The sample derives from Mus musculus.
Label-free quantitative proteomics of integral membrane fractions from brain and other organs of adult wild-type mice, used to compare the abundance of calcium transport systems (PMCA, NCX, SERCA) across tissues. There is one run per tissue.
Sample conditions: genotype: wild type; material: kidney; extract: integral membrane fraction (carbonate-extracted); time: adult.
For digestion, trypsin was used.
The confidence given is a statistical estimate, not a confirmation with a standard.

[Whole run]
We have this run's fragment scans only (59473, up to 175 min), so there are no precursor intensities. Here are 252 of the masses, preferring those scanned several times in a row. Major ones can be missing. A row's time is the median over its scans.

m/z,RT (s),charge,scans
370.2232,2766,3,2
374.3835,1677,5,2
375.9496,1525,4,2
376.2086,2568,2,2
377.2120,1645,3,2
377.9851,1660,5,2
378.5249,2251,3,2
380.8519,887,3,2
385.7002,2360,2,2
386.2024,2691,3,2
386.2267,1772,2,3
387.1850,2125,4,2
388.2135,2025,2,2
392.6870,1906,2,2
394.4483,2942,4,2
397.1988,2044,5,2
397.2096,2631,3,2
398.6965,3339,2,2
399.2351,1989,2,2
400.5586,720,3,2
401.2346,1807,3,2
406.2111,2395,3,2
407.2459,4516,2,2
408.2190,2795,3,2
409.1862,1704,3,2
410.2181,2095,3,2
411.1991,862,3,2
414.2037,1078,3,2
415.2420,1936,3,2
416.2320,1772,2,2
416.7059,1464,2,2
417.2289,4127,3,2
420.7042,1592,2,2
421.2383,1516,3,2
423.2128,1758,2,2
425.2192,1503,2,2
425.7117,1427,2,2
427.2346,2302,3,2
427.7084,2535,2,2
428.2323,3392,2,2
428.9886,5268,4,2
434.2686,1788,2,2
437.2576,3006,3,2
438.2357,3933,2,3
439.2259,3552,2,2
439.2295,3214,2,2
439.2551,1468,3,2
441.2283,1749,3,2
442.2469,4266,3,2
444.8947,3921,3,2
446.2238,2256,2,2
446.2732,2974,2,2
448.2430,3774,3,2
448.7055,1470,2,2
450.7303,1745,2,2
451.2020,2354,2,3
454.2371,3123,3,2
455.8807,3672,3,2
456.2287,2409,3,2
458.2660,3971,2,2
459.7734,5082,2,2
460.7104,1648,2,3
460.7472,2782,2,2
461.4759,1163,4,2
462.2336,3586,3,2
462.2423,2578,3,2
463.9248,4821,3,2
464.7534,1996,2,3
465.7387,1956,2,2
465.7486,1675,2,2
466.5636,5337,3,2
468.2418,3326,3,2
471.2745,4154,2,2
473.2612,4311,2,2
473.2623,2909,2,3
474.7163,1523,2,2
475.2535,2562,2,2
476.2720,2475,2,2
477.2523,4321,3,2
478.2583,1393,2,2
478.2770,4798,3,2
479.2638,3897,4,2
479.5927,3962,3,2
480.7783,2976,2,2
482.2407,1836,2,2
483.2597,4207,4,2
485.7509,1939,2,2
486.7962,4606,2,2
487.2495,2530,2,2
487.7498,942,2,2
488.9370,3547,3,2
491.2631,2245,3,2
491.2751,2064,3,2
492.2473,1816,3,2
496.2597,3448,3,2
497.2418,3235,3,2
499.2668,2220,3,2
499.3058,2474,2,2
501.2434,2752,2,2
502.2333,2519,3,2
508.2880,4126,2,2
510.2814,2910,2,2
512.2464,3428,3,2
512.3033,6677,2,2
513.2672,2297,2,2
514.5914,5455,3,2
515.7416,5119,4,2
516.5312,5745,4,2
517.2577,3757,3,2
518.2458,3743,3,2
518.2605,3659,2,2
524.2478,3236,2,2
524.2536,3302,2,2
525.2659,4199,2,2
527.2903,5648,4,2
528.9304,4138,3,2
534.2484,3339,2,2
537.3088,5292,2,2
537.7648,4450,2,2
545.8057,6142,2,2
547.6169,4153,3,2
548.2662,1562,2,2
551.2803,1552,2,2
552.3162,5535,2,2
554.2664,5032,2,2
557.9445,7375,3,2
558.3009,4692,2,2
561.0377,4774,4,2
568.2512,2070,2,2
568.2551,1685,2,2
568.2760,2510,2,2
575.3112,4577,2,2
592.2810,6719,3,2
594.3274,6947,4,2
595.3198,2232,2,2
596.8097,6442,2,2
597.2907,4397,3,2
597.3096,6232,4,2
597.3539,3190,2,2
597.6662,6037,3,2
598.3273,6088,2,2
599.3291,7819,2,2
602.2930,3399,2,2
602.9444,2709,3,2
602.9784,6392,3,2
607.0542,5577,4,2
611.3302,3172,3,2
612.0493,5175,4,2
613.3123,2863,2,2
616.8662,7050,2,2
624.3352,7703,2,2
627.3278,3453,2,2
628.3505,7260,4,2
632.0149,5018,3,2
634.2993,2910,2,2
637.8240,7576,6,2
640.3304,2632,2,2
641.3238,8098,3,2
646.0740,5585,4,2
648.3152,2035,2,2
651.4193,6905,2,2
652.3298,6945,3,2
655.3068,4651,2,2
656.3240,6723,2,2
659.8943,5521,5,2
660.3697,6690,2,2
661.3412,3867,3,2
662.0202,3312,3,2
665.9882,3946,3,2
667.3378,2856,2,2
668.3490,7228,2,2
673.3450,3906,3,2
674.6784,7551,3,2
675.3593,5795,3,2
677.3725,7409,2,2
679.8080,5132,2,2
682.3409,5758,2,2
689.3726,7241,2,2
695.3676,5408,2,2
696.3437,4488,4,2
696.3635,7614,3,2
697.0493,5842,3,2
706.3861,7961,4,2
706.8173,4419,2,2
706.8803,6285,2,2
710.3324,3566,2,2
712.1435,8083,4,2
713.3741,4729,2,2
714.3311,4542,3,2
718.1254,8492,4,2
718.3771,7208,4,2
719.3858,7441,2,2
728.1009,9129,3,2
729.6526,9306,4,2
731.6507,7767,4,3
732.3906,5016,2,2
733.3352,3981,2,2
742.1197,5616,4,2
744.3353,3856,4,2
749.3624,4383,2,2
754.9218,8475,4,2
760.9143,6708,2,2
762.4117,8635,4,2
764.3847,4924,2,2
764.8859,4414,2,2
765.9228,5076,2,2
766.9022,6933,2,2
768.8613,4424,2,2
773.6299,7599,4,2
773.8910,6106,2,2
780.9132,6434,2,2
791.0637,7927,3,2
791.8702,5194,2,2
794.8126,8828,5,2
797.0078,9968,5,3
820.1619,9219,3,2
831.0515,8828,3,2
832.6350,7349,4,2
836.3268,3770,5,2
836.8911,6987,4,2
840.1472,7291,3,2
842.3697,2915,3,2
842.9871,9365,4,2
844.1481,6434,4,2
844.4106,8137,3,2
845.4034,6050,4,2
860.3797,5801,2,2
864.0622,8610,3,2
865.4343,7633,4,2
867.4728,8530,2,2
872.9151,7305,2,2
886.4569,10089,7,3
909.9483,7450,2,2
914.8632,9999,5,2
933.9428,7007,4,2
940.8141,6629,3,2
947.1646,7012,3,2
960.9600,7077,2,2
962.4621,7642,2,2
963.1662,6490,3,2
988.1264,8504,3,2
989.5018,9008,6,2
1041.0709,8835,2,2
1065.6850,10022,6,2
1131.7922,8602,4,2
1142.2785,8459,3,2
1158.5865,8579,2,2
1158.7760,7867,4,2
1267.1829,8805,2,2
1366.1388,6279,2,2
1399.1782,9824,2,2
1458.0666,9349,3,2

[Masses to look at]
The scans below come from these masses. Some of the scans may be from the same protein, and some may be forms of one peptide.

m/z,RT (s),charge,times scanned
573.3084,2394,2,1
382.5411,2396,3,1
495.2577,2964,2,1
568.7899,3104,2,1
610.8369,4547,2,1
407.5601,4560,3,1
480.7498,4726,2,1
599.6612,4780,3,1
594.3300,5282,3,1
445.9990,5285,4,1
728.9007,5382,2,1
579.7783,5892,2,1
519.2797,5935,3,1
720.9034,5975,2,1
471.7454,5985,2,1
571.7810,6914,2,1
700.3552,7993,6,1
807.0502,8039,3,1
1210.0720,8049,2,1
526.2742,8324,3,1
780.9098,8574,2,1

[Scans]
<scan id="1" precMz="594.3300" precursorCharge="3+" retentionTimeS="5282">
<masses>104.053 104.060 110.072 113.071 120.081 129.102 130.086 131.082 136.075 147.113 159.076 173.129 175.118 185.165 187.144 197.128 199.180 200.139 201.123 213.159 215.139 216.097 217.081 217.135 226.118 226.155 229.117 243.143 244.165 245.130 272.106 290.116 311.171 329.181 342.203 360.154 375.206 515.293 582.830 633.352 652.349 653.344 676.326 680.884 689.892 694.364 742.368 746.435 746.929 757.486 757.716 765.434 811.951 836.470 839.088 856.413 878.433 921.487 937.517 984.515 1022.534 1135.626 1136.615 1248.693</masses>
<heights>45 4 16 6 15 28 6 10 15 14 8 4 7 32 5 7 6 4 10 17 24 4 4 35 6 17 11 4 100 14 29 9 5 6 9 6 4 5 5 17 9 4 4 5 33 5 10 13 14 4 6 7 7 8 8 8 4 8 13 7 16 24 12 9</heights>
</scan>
Identified fragments: imm M (104.05) | imm H (110.07) | y1-H2O (129.10) | y1-NH3 (130.09) | a2 (131.08) | y1 (147.11) | b2 (159.08) | int LT-CO (187.14) | int LT-H2O (197.13) | int LT (215.14) | int TN (216.10) | int MI-CO (217.14) | y2-H2O (226.16) | y2 (244.17) | int MI (245.13) | b3-H2O (272.11) | b3 (290.12) | int LTN-H2O (311.17) | int LTN (329.18) | y4 (515.29) | y10 2+ (582.83) | y11 2+ (633.35) | y5 (652.35) | y12-H2O 2+ (680.88) | y12 2+ (689.89) | y13 2+ (746.44) | y6 (765.43) | y14 2+ (811.95) | y7 (836.47) | y8 (937.52)
Assignment: GTMILTNLTALHRDPK (very high)
Source protein: Cytochrome P450 2J5 (Cyp2j5, O54749)

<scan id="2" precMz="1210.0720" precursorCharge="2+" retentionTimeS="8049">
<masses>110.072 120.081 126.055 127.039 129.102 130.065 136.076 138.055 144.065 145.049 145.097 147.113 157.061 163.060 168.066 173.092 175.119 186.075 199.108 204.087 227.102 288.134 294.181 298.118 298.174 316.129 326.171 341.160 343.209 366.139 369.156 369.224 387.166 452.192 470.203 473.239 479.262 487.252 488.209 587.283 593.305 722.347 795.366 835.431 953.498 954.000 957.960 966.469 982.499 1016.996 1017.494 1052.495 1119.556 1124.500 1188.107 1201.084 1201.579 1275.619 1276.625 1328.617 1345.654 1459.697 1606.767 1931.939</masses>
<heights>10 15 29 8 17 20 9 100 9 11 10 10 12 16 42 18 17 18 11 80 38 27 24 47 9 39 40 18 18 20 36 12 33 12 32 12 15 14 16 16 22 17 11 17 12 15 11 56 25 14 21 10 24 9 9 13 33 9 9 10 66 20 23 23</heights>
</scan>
Identified fragments: imm H (110.07) | imm F (120.08) | y1-H2O (129.10) | int AT-CO (145.10) | y1 (147.11) | int AT (173.09) | int TP (199.11) | int PE (227.10) | a2 (288.13) | y2 (294.18) | b2-H2O (298.12) | b2 (316.13) | int PEV (326.17) | b3-H2O (369.16) | b3 (387.17) | b4-H2O (470.20) | int PEVF (473.24) | y4 (479.26) | b4 (488.21) | int PEVFN (587.28) | y5 (593.31) | y6 (722.35) | b7-H2O (795.37) | y7 (835.43) | y16-NH3 2+ (957.96) | y16 2+ (966.47) | y8 (982.50) | y17 2+ (1017.00) | y17 2+ isotope (1017.49) | y9 (1119.56) | y11-NH3 (1328.62) | y11 (1345.65) | y12 (1459.70) | y13 (1606.77) | y16 (1931.94)
Assignment: EWATPEVFNPEHFLENGQFK (moderate); else EWATPDIFNPEHFLENGQFK (very low)
The evidence is split between these peptides.
Source protein: Cytochrome P450 2J5 (Cyp2j5, O54749), if the peptide is right

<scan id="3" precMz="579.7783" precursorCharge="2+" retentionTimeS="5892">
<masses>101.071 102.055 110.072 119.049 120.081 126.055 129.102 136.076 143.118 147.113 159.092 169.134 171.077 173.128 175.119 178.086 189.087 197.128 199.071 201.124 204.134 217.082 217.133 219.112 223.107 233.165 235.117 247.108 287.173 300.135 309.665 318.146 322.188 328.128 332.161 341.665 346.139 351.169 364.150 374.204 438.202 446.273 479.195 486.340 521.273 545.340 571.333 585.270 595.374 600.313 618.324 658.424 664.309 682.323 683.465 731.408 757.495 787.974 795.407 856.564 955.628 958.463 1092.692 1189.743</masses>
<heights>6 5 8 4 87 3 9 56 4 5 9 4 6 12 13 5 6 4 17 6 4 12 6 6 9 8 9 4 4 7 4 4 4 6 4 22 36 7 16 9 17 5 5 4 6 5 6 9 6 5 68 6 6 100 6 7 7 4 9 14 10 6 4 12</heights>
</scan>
Identified fragments: a1 (102.06) | imm F (120.08) | y1-H2O (129.10) | y1 (147.11) | a2 (189.09) | b2-H2O (199.07) | y2 (204.13) | b2 (217.08) | y3-CH4SO (287.17) | y6-CH4SO 2+ (309.67) | int PFS (332.16) | y6 2+ (341.67) | b3-H2O (346.14) | y3 (351.17) | b3 (364.15) | y4-CH4SO (374.20) | y4 (438.20) | int PFSM(ox) (479.20) | y5-CH4SO (521.27) | y5 (585.27) | y6-CH4SO (618.32) | y6-H2O (664.31) | y6 (682.32) | y7-CH4SO (731.41) | y7 (795.41)
Assignment: ESFLPFSM(ox)GK (very high)
Source protein: Cytochrome P450 2J5 (Cyp2j5, O54749) (or a close relative)
Likely also present: YSGLQPHVVVLVATVR (3+), giving y1 (175.12) | y4 (446.27) | y5 (545.34) | y6 (658.42) | y7 (757.50) | y8 (856.56) | y9 (955.63) | y10 (1092.69) | y11 (1189.74)

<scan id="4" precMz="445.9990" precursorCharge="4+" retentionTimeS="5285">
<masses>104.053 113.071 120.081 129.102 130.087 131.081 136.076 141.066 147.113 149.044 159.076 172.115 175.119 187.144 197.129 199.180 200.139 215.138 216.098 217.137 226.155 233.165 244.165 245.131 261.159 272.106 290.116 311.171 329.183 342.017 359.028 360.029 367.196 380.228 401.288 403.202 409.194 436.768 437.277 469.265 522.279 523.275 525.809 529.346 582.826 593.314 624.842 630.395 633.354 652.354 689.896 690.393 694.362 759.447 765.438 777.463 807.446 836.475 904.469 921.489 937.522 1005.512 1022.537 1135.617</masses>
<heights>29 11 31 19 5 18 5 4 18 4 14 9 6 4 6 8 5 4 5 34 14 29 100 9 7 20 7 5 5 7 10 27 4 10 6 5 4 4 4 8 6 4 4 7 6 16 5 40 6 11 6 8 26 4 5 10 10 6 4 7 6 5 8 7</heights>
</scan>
The same neutral mass as scan 1, at another charge and at about the same time. Shared peaks include that scan's y2, y5, y6, y7, y8, y10 2+, y11 2+ and y12 2+.
Identified fragments: imm M (104.05) | y1-H2O (129.10) | y1-NH3 (130.09) | a2 (131.08) | b2-H2O (141.07) | y1 (147.11) | b2 (159.08) | y2-H2O (226.16) | y2 (244.17) | b3-H2O (272.11) | b3 (290.12) | int LTN-H2O (311.17) | int LTN (329.18) | b4 (403.20) | int HRD (409.19) | y8 2+ (469.27) | int LHRD (522.28) | y9 2+ (525.81) | y10 2+ (582.83) | b12-H2O 2+ (624.84) | y11 2+ (633.35) | y5 (652.35) | y12 2+ (689.90) | y12 2+ isotope (690.39) | y6 (765.44) | y7 (836.48) | y8 (937.52)
Assignment: GTMILTNLTALHRDPK (very high)
Source protein: Cytochrome P450 2J5 (Cyp2j5, O54749)

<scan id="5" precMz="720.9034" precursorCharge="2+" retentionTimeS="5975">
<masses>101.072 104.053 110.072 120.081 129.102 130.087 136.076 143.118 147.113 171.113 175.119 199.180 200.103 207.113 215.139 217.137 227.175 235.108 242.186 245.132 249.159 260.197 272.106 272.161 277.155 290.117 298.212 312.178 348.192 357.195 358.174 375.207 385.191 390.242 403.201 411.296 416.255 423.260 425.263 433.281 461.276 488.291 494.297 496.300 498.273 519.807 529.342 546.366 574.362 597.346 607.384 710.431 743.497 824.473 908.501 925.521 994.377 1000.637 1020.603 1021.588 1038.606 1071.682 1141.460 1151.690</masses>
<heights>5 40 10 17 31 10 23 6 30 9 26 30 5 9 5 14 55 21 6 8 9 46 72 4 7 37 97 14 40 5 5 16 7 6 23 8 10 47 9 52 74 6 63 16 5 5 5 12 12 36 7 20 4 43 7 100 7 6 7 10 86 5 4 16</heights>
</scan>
Compared with scan 4, this peptide measures about 340.17 Da lighter. Recurring here: scan 4's b3 and b4. Moved by the same mass, divided by the ion's charge: that scan's y5 to 312.18 (y2 here), y6 to 425.26 (y3 here), y7 to 496.30 (y4 here), y8 to 597.35 (y5 here), y12 2+ to 519.81 (y9 2+ here).
Identified fragments: imm M (104.05) | imm H (110.07) | y1 (175.12) | int IL-CO (199.18) | int LT (215.14) | int MI-CO (217.14) | int IL (227.18) | int MI (245.13) | b3-H2O (272.11) | b3 (290.12) | y2 (312.18) | a4 (375.21) | b4-H2O (385.19) | b4 (403.20) | y3 (425.26) | y4 (496.30) | b5-H2O (498.27) | y9 2+ (519.81) | y5 (597.35) | y6 (710.43) | y7 (824.47) | y8-NH3 (908.50) | y8 (925.52) | y9-H2O (1020.60) | y9-NH3 (1021.59) | y9 (1038.61) | y10 (1151.69)
Assignment: GTMILTNLTALHR (very high)
Source protein: Cytochrome P450 2J5 (Cyp2j5, O54749)

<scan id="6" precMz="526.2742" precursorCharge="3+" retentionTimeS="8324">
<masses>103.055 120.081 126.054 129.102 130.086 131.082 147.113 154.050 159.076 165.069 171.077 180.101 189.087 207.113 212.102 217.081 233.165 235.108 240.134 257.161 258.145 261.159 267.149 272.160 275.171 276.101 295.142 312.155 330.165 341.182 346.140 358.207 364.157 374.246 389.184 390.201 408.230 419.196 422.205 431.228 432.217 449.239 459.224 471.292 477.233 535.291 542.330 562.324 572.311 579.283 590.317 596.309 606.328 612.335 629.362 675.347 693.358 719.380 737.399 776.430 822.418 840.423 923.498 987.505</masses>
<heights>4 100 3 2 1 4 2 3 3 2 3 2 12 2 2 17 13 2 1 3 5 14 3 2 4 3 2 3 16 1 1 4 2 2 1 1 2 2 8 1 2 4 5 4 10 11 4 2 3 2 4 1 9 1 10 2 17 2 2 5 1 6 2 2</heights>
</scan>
Identified fragments: imm F (120.08) | y1-H2O (129.10) | y1-NH3 (130.09) | int SA-CO (131.08) | y1 (147.11) | int SA (159.08) | a2 (189.09) | int FS-CO (207.11) | b2 (217.08) | int LF-CO (233.17) | int FS (235.11) | y2-H2O (257.16) | y2-NH3 (258.15) | int LF (261.16) | int FF-CO (267.15) | int SAL (272.16) | y2 (275.17) | int M(ox)Q (276.10) | int FF (295.14) | b3-H2O (312.16) | b3 (330.17) | y3-CH4SO (358.21) | int LFI (374.25) | int LM(ox)Q (389.18) | int ELF (390.20) | int FIF (408.23) | int SALM(ox) (419.20) | y3 (422.21) | a4 (449.24) | b4-H2O (459.22) | y4-CH4SO (471.29) | b4 (477.23) | y4 (535.29) | y5-CH4SO (542.33) | a5 (562.32) | b5-H2O (572.31) | b5 (590.32) | y5 (606.33) | y6-CH4SO (629.36) | y6-H2O (675.35) | y6 (693.36) | b6-H2O (719.38) | y7-CH4SO (776.43) | y7-H2O (822.42) | y7 (840.42) | y8-CH4SO (923.50) | y8 (987.51)
Assignment: SELFIFFSALM(ox)QK (very high)
Source protein: Cytochrome P450 2J5 (Cyp2j5, O54749)

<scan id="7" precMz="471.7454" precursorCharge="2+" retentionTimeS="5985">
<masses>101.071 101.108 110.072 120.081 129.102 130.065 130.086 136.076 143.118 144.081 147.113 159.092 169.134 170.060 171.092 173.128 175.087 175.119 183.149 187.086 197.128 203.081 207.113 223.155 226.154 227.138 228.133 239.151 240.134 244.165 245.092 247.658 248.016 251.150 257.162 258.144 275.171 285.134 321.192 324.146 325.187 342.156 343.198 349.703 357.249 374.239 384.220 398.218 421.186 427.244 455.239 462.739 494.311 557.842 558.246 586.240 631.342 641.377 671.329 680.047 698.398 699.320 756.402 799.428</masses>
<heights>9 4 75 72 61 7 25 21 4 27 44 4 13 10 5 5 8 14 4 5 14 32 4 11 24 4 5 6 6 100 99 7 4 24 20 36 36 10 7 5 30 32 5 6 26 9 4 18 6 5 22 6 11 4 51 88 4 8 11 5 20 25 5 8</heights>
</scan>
Identified fragments: imm K (101.11) | imm H (110.07) | imm F (120.08) | y1-H2O (129.10) | y1-NH3 (130.09) | y1 (147.11) | int HL-CO (223.16) | y2-H2O (226.15) | y2-NH3 (227.14) | y2 (244.17) | b2 (245.09) | y4 2+ (247.66) | int HL (251.15) | int FH (285.13) | y5 2+ (321.19) | int GFH (342.16) | y6 2+ (349.70) | y3 (357.25) | int FHL (398.22) | int GFHL (455.24) | p-H2O 2+ (462.74) | y4 (494.31) | a5 (558.25) | b5 (586.24) | y5 (641.38) | a6 (671.33) | y6 (698.40) | b6 (699.32)
Assignment: FN(-nh3)GFHLPK (moderate)
Source protein: Cytochrome P450 2J5 (Cyp2j5, O54749), if the peptide is right

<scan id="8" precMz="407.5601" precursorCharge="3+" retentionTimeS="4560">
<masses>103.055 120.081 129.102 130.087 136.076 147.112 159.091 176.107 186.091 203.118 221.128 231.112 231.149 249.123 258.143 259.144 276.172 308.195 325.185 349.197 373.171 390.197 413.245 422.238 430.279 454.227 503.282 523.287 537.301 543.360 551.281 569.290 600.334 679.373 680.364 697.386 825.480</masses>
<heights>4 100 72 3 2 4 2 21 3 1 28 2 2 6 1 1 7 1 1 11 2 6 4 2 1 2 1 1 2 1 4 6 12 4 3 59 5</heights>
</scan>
Identified fragments: imm F (120.08) | y1-H2O (129.10) | y1-NH3 (130.09) | y1 (147.11) | a2 (221.13) | b2-H2O (231.11) | b2 (249.12) | y2-H2O (258.14) | int FK (276.17) | int PPI (308.20) | int PIN (325.19) | y6 2+ (349.20) | y3-NH3 (373.17) | y3 (390.20) | y7 2+ (413.25) | int PPIN (422.24) | int PINE (454.23) | y4 (503.28) | y9 2+ (537.30) | int PPINE (551.28) | y5 (600.33) | y6-H2O (679.37) | y6-NH3 (680.36) | y6 (697.39) | y7 (825.48)
Assignment: FTFKPPINEK (very high)
Source protein: Cytochrome P450 2J5 (Cyp2j5, O54749)

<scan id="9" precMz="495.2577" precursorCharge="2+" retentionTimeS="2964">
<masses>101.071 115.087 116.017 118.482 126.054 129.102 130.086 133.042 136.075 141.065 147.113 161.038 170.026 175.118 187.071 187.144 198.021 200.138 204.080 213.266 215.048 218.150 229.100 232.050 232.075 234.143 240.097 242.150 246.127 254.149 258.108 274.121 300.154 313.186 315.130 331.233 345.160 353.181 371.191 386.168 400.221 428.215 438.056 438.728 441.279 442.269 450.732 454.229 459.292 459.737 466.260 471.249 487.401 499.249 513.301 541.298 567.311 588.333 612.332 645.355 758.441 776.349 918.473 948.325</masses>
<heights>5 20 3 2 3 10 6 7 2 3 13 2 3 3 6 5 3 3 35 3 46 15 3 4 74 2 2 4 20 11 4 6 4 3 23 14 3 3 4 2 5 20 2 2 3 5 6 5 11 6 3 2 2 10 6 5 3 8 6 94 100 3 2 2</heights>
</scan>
Identified fragments: imm Q (101.07) | y1-H2O (129.10) | y1-NH3 (130.09) | imm C(cam) (133.04) | y1 (147.11) | int GE (187.07) | y2-H2O (200.14) | a2 (204.08) | y2 (218.15) | b2 (232.08) | int EQ-H2O (240.10) | int QL (242.15) | int C(cam)L-CO (246.13) | int EQ (258.11) | int C(cam)L (274.12) | int LGE (300.15) | int QLA (313.19) | int GEQ (315.13) | y3 (331.23) | b3 (345.16) | int EQL-H2O (353.18) | int EQL (371.19) | int LGEQ (428.22) | y4-H2O (441.28) | y4-NH3 (442.27) | y8-H2O 2+ (450.73) | y4 (459.29) | y8 2+ (459.74) | y5 (588.33) | y6 (645.36) | y7 (758.44) | y8 (918.47)
Assignment: AC(cam)LGEQLAK (very high)
Source protein: Cytochrome P450 2J5 (Cyp2j5, O54749)

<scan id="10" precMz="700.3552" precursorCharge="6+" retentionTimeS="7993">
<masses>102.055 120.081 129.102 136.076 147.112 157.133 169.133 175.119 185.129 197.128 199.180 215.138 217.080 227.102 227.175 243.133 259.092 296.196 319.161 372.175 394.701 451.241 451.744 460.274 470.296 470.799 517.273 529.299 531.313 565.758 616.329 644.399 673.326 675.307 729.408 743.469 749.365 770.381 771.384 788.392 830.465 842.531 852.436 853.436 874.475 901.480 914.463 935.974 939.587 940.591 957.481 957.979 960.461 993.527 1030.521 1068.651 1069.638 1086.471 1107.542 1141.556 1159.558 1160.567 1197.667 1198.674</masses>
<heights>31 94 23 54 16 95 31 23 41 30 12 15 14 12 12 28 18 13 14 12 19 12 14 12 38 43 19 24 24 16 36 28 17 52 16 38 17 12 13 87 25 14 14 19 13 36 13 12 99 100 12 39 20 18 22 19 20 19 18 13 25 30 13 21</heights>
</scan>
Identified fragments: none
Assignment: no reliable match
Several fragments fit a peptide of similar m/z: HPDEPVLLEEPVVLALAEK (3+), giving y1 (147.11) | y4 (460.27) | y5 (531.31) | y6 (644.40) | b6 (675.31) | y7 (743.47) | b7 (788.39) | y8 (842.53) | b8 (901.48) | y9 (939.59) | b9 (1030.52) | b10 (1159.56) | y11 (1197.67)

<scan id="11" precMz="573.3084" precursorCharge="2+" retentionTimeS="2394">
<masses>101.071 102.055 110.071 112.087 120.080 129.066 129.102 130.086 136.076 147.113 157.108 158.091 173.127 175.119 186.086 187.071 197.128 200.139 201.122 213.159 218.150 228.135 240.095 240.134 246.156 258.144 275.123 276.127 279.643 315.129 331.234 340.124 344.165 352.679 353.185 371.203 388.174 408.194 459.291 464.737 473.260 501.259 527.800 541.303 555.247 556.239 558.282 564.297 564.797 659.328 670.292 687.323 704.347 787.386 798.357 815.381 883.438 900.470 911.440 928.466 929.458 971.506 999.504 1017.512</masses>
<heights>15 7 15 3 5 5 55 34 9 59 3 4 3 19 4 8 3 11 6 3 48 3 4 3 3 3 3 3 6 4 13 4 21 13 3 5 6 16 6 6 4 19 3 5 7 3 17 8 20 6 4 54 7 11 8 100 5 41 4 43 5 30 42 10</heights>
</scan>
Against scan 9, this peptide measures about 156.10 Da heavier. The peaks in common include scan 9's y1, y2, y3 and y4. Shifted by that mass: that scan's b2 to 388.17 (b3 here), b3 to 501.26 (b4 here).
Identified fragments: imm Q (101.07) | imm E (102.06) | imm R-NH3 (112.09) | y1-H2O (129.10) | y1-NH3 (130.09) | y1 (147.11) | int GE (187.07) | y2-H2O (200.14) | y2-NH3 (201.12) | y2 (218.15) | b5 2+ (279.64) | int GEQ (315.13) | y3 (331.23) | b6 2+ (344.17) | b3 (388.17) | b7 2+ (408.19) | y4 (459.29) | b8 2+ (464.74) | b4 (501.26) | b5 (558.28) | p-H2O 2+ (564.30) | p-NH3 2+ (564.80) | a6 (659.33) | b6-NH3 (670.29) | b6 (687.32) | a7 (787.39) | b7-NH3 (798.36) | b7 (815.38) | a8 (900.47) | b8-NH3 (911.44) | b8 (928.47) | a9 (971.51) | b9 (999.50)
Assignment: RAC(cam)LGEQLAK (very high)
Source protein: Cytochrome P450 2J5 (Cyp2j5, O54749)

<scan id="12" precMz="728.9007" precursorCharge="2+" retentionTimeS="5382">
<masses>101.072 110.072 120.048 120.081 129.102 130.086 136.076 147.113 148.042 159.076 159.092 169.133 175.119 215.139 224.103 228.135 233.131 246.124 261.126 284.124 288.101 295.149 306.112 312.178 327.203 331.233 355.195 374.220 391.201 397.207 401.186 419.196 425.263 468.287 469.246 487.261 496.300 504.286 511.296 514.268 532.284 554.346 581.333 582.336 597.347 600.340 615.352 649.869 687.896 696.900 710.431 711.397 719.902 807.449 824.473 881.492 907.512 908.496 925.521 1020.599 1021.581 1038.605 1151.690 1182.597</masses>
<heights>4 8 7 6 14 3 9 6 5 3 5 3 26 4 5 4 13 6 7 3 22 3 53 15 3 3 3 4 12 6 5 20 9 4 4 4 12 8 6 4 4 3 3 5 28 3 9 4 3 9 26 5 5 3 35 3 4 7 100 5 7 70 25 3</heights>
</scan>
Compared with scan 5, this peptide measures about 15.99 Da heavier. Recurring here: scan 5's y3, y4, y5, y6, y7, y8, y9 and y10. Moved by the same mass: scan 5's b3 to 306.11, b4 to 419.20.
Identified fragments: imm H (110.07) | b2 (159.08) | y1 (175.12) | int LT (215.14) | int NL (228.14) | int M(ox)I-CO (233.13) | int M(ox)I (261.13) | b3-H2O (288.10) | y2-NH3 (295.15) | b3 (306.11) | y2 (312.18) | b4-CH4SO (355.20) | a4 (391.20) | b4-H2O (401.19) | b4 (419.20) | y3 (425.26) | y4 (496.30) | a5 (504.29) | y9-NH3 2+ (511.30) | b5-H2O (514.27) | b5 (532.28) | y5 (597.35) | y11 2+ (649.87) | p-CH4SO 2+ (696.90) | y6 (710.43) | p-H2O 2+ (719.90) | y7-NH3 (807.45) | y7 (824.47) | y8-H2O (907.51) | y8-NH3 (908.50) | y8 (925.52) | y9-H2O (1020.60) | y9-NH3 (1021.58) | y9 (1038.61) | y10 (1151.69)
Assignment: GTM(ox)ILTNLTALHR (very high)
Source protein: Cytochrome P450 2J5 (Cyp2j5, O54749)

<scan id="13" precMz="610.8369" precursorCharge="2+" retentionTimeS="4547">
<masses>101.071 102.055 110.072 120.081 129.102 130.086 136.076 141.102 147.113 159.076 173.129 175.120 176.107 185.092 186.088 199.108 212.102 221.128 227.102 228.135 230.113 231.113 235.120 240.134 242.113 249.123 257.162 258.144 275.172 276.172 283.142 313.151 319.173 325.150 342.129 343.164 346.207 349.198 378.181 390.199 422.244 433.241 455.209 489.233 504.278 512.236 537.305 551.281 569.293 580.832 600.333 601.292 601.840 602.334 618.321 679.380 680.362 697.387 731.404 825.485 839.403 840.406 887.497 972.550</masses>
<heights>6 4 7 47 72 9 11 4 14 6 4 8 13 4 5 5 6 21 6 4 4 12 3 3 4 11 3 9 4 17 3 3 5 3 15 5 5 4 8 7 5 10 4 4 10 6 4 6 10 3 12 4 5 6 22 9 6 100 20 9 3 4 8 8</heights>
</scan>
Same neutral mass as scan 8, at another charge and at about the same time. Recurring here: scan 8's b2, y1, y3, y5, y6, y6 2+, y7 and y9 2+.
Identified fragments: imm E (102.06) | imm F (120.08) | y1-H2O (129.10) | y1-NH3 (130.09) | y1 (147.11) | a2 (221.13) | int IN (228.14) | b2-H2O (231.11) | b2 (249.12) | y2-H2O (258.14) | int FK (276.17) | y6 2+ (349.20) | b3-H2O (378.18) | y3 (390.20) | y9 2+ (537.31) | int PPINE (551.28) | y5 (600.33) | y6-H2O (679.38) | y6-NH3 (680.36) | y6 (697.39) | y7 (825.49) | y8 (972.55)
Assignment: FTFKPPINEK (very high)
Source protein: Cytochrome P450 2J5 (Cyp2j5, O54749)

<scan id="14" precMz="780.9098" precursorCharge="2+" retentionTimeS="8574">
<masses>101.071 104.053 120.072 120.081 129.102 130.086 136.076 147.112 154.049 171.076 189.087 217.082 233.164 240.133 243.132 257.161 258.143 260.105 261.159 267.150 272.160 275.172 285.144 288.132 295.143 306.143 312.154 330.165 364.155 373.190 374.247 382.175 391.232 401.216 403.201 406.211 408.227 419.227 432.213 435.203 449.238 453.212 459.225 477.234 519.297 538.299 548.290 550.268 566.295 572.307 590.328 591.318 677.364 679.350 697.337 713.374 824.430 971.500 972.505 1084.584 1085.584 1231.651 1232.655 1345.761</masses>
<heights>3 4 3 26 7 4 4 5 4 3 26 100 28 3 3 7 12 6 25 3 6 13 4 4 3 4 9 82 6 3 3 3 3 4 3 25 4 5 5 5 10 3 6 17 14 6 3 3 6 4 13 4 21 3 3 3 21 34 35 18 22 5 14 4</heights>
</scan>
Against scan 6, the neutral mass is about 16.00 Da lighter. Recurring here: that scan's b2, b3, b4, y1 and y2. Moved by the same mass: that scan's y3 to 406.21, y4 to 519.30, y6 to 677.36, y7 to 824.43.
Identified fragments: imm Q (101.07) | imm M (104.05) | imm F (120.08) | y1-H2O (129.10) | y1-NH3 (130.09) | y1 (147.11) | a2 (189.09) | b2 (217.08) | int LF-CO (233.16) | int EL (243.13) | y2-H2O (257.16) | y2-NH3 (258.14) | int MQ (260.11) | int LF (261.16) | int FF-CO (267.15) | int SAL (272.16) | y2 (275.17) | int FSA-H2O (288.13) | int FF (295.14) | int FSA (306.14) | b3-H2O (312.15) | b3 (330.17) | int LMQ (373.19) | int FFS (382.18) | int SALM (403.20) | y3 (406.21) | int FIF (408.23) | int FSAL (419.23) | a4 (449.24) | int FFSA (453.21) | b4-H2O (459.23) | b4 (477.23) | y4 (519.30) | b5-H2O (572.31) | y6 (677.36) | y7 (824.43) | y9 (1084.58) | y9 isotope (1085.58) | y10 (1231.65)
Assignment: SELFIFFSALMQK (very high)
Source protein: Cytochrome P450 2J5 (Cyp2j5, O54749)

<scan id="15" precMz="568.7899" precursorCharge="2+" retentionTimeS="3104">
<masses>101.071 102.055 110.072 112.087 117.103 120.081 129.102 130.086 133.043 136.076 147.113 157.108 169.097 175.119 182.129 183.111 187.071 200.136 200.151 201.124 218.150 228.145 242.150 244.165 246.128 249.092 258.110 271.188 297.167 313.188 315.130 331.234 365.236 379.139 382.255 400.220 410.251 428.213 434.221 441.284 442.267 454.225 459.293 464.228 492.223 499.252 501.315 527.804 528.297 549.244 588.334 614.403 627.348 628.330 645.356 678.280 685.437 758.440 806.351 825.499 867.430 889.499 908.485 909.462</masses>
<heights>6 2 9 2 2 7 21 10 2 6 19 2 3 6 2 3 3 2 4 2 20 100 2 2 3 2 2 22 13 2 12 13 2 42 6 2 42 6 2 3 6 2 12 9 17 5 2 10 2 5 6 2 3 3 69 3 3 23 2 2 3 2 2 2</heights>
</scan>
Against scan 11, the neutral mass is about 9.04 Da lighter. Shared peaks include that scan's y1, y2, y3 and y4. Moved by the same mass: that scan's b3 to 379.14, b4 to 492.22, b5 to 549.24, b7 to 806.35.
Identified fragments: imm Q (101.07) | imm E (102.06) | imm R-NH3 (112.09) | y1-H2O (129.10) | y1-NH3 (130.09) | y1 (147.11) | int GE (187.07) | a2 (200.15) | y2-NH3 (201.12) | y2 (218.15) | b2 (228.15) | int QL (242.15) | int EQ (258.11) | int QLA (313.19) | int GEQ (315.13) | y3 (331.23) | b3 (379.14) | int LGEQ (428.21) | y4-H2O (441.28) | y4-NH3 (442.27) | y4 (459.29) | a4 (464.23) | b4 (492.22) | b5 (549.24) | y5 (588.33) | y6-H2O (627.35) | y6-NH3 (628.33) | y6 (645.36) | y7 (758.44) | b7 (806.35)
Assignment: RAC(triox)LGEQLAK (high)
Source protein: Cytochrome P450 2J5 (Cyp2j5, O54749)

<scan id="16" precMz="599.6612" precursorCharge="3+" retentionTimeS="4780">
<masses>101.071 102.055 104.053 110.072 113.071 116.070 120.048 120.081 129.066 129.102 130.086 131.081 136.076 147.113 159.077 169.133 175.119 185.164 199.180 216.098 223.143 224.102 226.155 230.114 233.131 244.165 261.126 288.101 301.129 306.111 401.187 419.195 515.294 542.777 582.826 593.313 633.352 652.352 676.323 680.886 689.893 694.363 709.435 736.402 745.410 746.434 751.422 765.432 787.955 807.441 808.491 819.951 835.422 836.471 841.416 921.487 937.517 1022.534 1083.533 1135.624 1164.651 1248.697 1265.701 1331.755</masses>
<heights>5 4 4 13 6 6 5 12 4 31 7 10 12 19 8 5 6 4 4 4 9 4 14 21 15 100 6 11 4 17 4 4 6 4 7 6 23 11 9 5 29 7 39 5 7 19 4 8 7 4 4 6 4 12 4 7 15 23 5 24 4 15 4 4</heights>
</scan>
Against scan 1, this peptide measures about 15.99 Da heavier. Recurring here: scan 1's y5, y6, y7, y8, y10 2+, y11 2+, y12 2+ and y13 2+. Shifted by that mass, divided by the ion's charge: that scan's b3 to 306.11, y14 2+ to 819.95.
Identified fragments: imm M (104.05) | imm H (110.07) | y1-H2O (129.10) | y1-NH3 (130.09) | a2 (131.08) | y1 (147.11) | b2 (159.08) | int TN (216.10) | y2-H2O (226.16) | int M(ox)I-CO (233.13) | y2 (244.17) | int M(ox)I (261.13) | b3-H2O (288.10) | b3 (306.11) | b4-H2O (401.19) | b4 (419.20) | y4 (515.29) | y10 2+ (582.83) | y11 2+ (633.35) | y5 (652.35) | y12-H2O 2+ (680.89) | y12 2+ (689.89) | y13 2+ (746.43) | y6 (765.43) | y14-CH4SO 2+ (787.96) | y14 2+ (819.95) | y7 (836.47) | y8 (937.52) | y10 (1164.65) | y11 (1265.70)
Assignment: GTM(ox)ILTNLTALHRDPK (very high)
Source protein: Cytochrome P450 2J5 (Cyp2j5, O54749)

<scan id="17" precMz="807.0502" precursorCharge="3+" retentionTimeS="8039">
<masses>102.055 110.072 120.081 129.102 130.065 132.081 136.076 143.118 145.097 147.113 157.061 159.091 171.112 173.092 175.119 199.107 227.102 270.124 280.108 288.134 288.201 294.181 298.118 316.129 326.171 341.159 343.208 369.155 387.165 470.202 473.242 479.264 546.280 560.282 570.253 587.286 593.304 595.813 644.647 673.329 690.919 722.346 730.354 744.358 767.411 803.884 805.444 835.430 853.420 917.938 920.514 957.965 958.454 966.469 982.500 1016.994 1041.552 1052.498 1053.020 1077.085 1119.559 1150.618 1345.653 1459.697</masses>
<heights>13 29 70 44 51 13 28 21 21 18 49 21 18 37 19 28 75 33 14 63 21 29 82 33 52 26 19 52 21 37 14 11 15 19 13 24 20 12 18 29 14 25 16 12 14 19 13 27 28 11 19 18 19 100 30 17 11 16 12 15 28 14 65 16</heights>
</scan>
Identified fragments: a1 (102.06) | imm H (110.07) | imm F (120.08) | y1-H2O (129.10) | int AT-CO (145.10) | y1 (147.11) | imm W (159.09) | int TP-CO (171.11) | int AT (173.09) | int TP (199.11) | int PE (227.10) | a2 (288.13) | y2 (294.18) | b2-H2O (298.12) | b2 (316.13) | int PEV (326.17) | b3-H2O (369.16) | b3 (387.17) | b4-H2O (470.20) | int PEVF (473.24) | y4 (479.26) | y9 2+ (560.28) | int PEVFN (587.29) | y5 (593.30) | y11 2+ (673.33) | y6 (722.35) | y12 2+ (730.35) | y13 2+ (803.88) | y7 (835.43) | y14 2+ (853.42) | y15 2+ (917.94) | y16 2+ (966.47) | y8 (982.50) | y17 2+ (1016.99) | y9 (1119.56) | y11 (1345.65) | y12 (1459.70)
Assignment: EWATPEVFNPEHFLENGQFK (high)
Source protein: Cytochrome P450 2J5 (Cyp2j5, O54749)

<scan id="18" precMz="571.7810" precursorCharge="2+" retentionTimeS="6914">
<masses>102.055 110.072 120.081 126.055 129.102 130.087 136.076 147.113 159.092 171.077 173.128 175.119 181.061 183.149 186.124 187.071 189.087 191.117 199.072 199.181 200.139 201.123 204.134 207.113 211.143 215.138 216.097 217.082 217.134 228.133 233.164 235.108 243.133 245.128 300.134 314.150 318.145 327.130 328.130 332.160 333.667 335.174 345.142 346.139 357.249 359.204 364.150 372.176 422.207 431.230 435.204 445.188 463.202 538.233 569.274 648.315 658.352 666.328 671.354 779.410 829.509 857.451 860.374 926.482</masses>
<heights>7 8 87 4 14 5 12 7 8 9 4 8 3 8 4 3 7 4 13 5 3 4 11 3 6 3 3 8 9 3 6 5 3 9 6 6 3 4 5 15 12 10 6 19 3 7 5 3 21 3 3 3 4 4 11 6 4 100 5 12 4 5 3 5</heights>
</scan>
Relative to scan 3, this peptide measures about 15.99 Da lighter. Recurring here: scan 3's b2, b3, y1 and y2. Moved by the same mass, divided by the ion's charge: that scan's y3 to 335.17, y4 to 422.21, y5 to 569.27, y6 to 666.33, y6 2+ to 333.67.
Identified fragments: a1 (102.06) | imm F (120.08) | y1-H2O (129.10) | y1-NH3 (130.09) | y1 (147.11) | int LP-CO (183.15) | y2-H2O (186.12) | a2 (189.09) | b2-H2O (199.07) | y2 (204.13) | int SF-CO (207.11) | int LP (211.14) | b2 (217.08) | int PF-CO (217.13) | int SF (235.11) | int PF (245.13) | int PFS-H2O (314.15) | y3-NH3 (318.15) | int PFS (332.16) | y6 2+ (333.67) | y3 (335.17) | b3-H2O (346.14) | b3 (364.15) | y4 (422.21) | int PFSM (463.20) | y5 (569.27) | y6-H2O (648.32) | y6 (666.33) | y7 (779.41) | y8 (926.48)
Assignment: ESFLPFSMGK (very high)
Source protein: Cytochrome P450 2J5 (Cyp2j5, O54749) (or a close relative)

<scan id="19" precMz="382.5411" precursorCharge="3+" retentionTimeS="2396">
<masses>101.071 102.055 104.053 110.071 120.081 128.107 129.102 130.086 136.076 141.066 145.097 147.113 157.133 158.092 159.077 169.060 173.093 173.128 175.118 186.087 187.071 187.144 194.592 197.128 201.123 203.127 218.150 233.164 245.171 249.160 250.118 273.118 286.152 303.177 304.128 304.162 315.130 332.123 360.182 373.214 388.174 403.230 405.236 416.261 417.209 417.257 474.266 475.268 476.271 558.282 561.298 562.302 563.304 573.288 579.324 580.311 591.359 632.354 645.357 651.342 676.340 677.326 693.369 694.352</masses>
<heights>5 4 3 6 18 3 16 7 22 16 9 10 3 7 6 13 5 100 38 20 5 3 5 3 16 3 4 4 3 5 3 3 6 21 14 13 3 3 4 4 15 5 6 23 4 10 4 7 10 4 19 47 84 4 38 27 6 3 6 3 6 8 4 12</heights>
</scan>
Same neutral mass as scan 11, in a different charge state and at about the same time. Shared peaks include that scan's b3, b5, y1 and y2.
Identified fragments: imm Q (101.07) | imm E (102.06) | y1-H2O (129.10) | y1-NH3 (130.09) | y1 (147.11) | b3 2+ (194.59) | y2-NH3 (201.12) | y2 (218.15) | a3 (360.18) | b3 (388.17) | b5 (558.28) | y6 (645.36)
Assignment: RAC(cam)LGEQLAK (high)
Source protein: Cytochrome P450 2J5 (Cyp2j5, O54749)

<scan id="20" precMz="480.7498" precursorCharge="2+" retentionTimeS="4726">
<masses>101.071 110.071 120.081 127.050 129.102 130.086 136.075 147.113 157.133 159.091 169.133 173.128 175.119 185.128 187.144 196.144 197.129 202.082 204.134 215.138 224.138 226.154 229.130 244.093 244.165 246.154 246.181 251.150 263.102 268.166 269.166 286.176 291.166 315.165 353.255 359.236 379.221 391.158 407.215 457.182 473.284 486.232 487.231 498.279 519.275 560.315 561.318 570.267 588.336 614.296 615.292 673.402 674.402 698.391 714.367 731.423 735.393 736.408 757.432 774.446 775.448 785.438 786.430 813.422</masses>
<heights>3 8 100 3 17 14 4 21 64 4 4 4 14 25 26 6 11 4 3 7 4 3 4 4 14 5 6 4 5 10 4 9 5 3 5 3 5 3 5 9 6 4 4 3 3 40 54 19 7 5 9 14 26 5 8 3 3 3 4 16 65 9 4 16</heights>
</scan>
Identified fragments: imm H (110.07) | imm F (120.08) | y1-H2O (129.10) | y1-NH3 (130.09) | y1 (147.11) | y2-H2O (226.15) | y2 (244.17) | b2 (263.10) | y7 2+ (407.22) | int N(deam)GFH (457.18) | y6 (698.39) | y7 (813.42)
Assignment: FN(deam)GFHLPK (low)
Source protein: Cytochrome P450 2J5 (Cyp2j5, O54749), if the peptide is right

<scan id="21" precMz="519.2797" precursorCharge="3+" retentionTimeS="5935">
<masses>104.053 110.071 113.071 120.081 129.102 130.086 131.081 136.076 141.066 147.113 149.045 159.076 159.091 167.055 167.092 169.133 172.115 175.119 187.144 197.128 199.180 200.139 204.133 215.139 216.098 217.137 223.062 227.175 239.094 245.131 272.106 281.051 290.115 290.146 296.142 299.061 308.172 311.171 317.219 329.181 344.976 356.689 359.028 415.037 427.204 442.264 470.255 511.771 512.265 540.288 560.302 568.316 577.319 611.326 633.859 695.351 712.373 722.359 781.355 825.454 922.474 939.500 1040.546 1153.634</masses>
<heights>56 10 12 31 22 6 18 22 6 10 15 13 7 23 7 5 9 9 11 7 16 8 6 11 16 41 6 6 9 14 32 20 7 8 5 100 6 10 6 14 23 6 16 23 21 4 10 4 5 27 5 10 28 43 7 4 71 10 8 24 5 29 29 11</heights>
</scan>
Compared with scan 5, this peptide measures about 115.03 Da heavier. Recurring here: scan 5's b3. Shifted by that mass: that scan's y1 to 290.15 (y2 here), y2 to 427.20 (y3 here), y3 to 540.29 (y4 here), y4 to 611.33 (y5 here), y5 to 712.37 (y6 here).
Identified fragments: imm M (104.05) | imm H (110.07) | a2 (131.08) | b2-H2O (141.07) | b2 (159.08) | int LT-CO (187.14) | int LT-H2O (197.13) | int IL-CO (199.18) | int LT (215.14) | int TN (216.10) | int MI-CO (217.14) | int IL (227.18) | int MI (245.13) | b3-H2O (272.11) | b3 (290.12) | y2 (290.15) | int LTN-H2O (311.17) | int LTN (329.18) | y6 2+ (356.69) | y3 (427.20) | int ILTN (442.26) | y8 2+ (470.26) | y9-H2O 2+ (511.77) | y9-NH3 2+ (512.27) | y4 (540.29) | y10-H2O 2+ (568.32) | y10 2+ (577.32) | y5 (611.33) | y6-NH3 (695.35) | y6 (712.37) | y7 (825.45) | y8-NH3 (922.47) | y8 (939.50) | y9 (1040.55) | y10 (1153.63)
Assignment: GTMILTNLTALHRD (very high)
Source protein: Cytochrome P450 2J5 (Cyp2j5, O54749)

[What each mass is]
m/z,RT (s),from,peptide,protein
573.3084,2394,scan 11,RAC(cam)LGEQLAK,Cyp2j5
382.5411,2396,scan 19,RAC(cam)LGEQLAK,Cyp2j5
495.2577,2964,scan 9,AC(cam)LGEQLAK,Cyp2j5
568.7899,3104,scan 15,RAC(triox)LGEQLAK,Cyp2j5
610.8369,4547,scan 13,FTFKPPINEK,Cyp2j5
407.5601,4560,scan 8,FTFKPPINEK,Cyp2j5
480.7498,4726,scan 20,FN(deam)GFHLPK (only a guess),"Cyp2j5, if the peptide is right"
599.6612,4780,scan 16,GTM(ox)ILTNLTALHRDPK,Cyp2j5
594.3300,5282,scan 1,GTMILTNLTALHRDPK,Cyp2j5
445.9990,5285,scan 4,GTMILTNLTALHRDPK,Cyp2j5
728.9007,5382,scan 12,GTM(ox)ILTNLTALHR,Cyp2j5
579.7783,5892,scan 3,ESFLPFSM(ox)GK,Cyp2j5 (or a close relative)
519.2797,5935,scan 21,GTMILTNLTALHRD,Cyp2j5
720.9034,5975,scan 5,GTMILTNLTALHR,Cyp2j5
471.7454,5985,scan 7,FN(-nh3)GFHLPK (uncertain),"Cyp2j5, if the peptide is right"
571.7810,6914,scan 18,ESFLPFSMGK,Cyp2j5 (or a close relative)
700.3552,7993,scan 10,no label,-
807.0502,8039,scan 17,EWATPEVFNPEHFLENGQFK,Cyp2j5
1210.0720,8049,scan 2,EWATPEVFNPEHFLENGQFK (uncertain),"Cyp2j5, if the peptide is right"
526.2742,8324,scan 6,SELFIFFSALM(ox)QK,Cyp2j5
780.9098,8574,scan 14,SELFIFFSALMQK,Cyp2j5

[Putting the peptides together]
- Scans 1, 3, 4, 5, 6, 8, 9, 11, 12, 13, 14, 15, 16, 17, 18, 19 and 21: 9 peptides of Cytochrome P450 2J5 (Cyp2j5, O54749). These scans cover residues 397-432 and 435-477 of its 501 residues. 1 of the peptides could also come from a close relative. Scans 2, 7 and 20 may belong here too.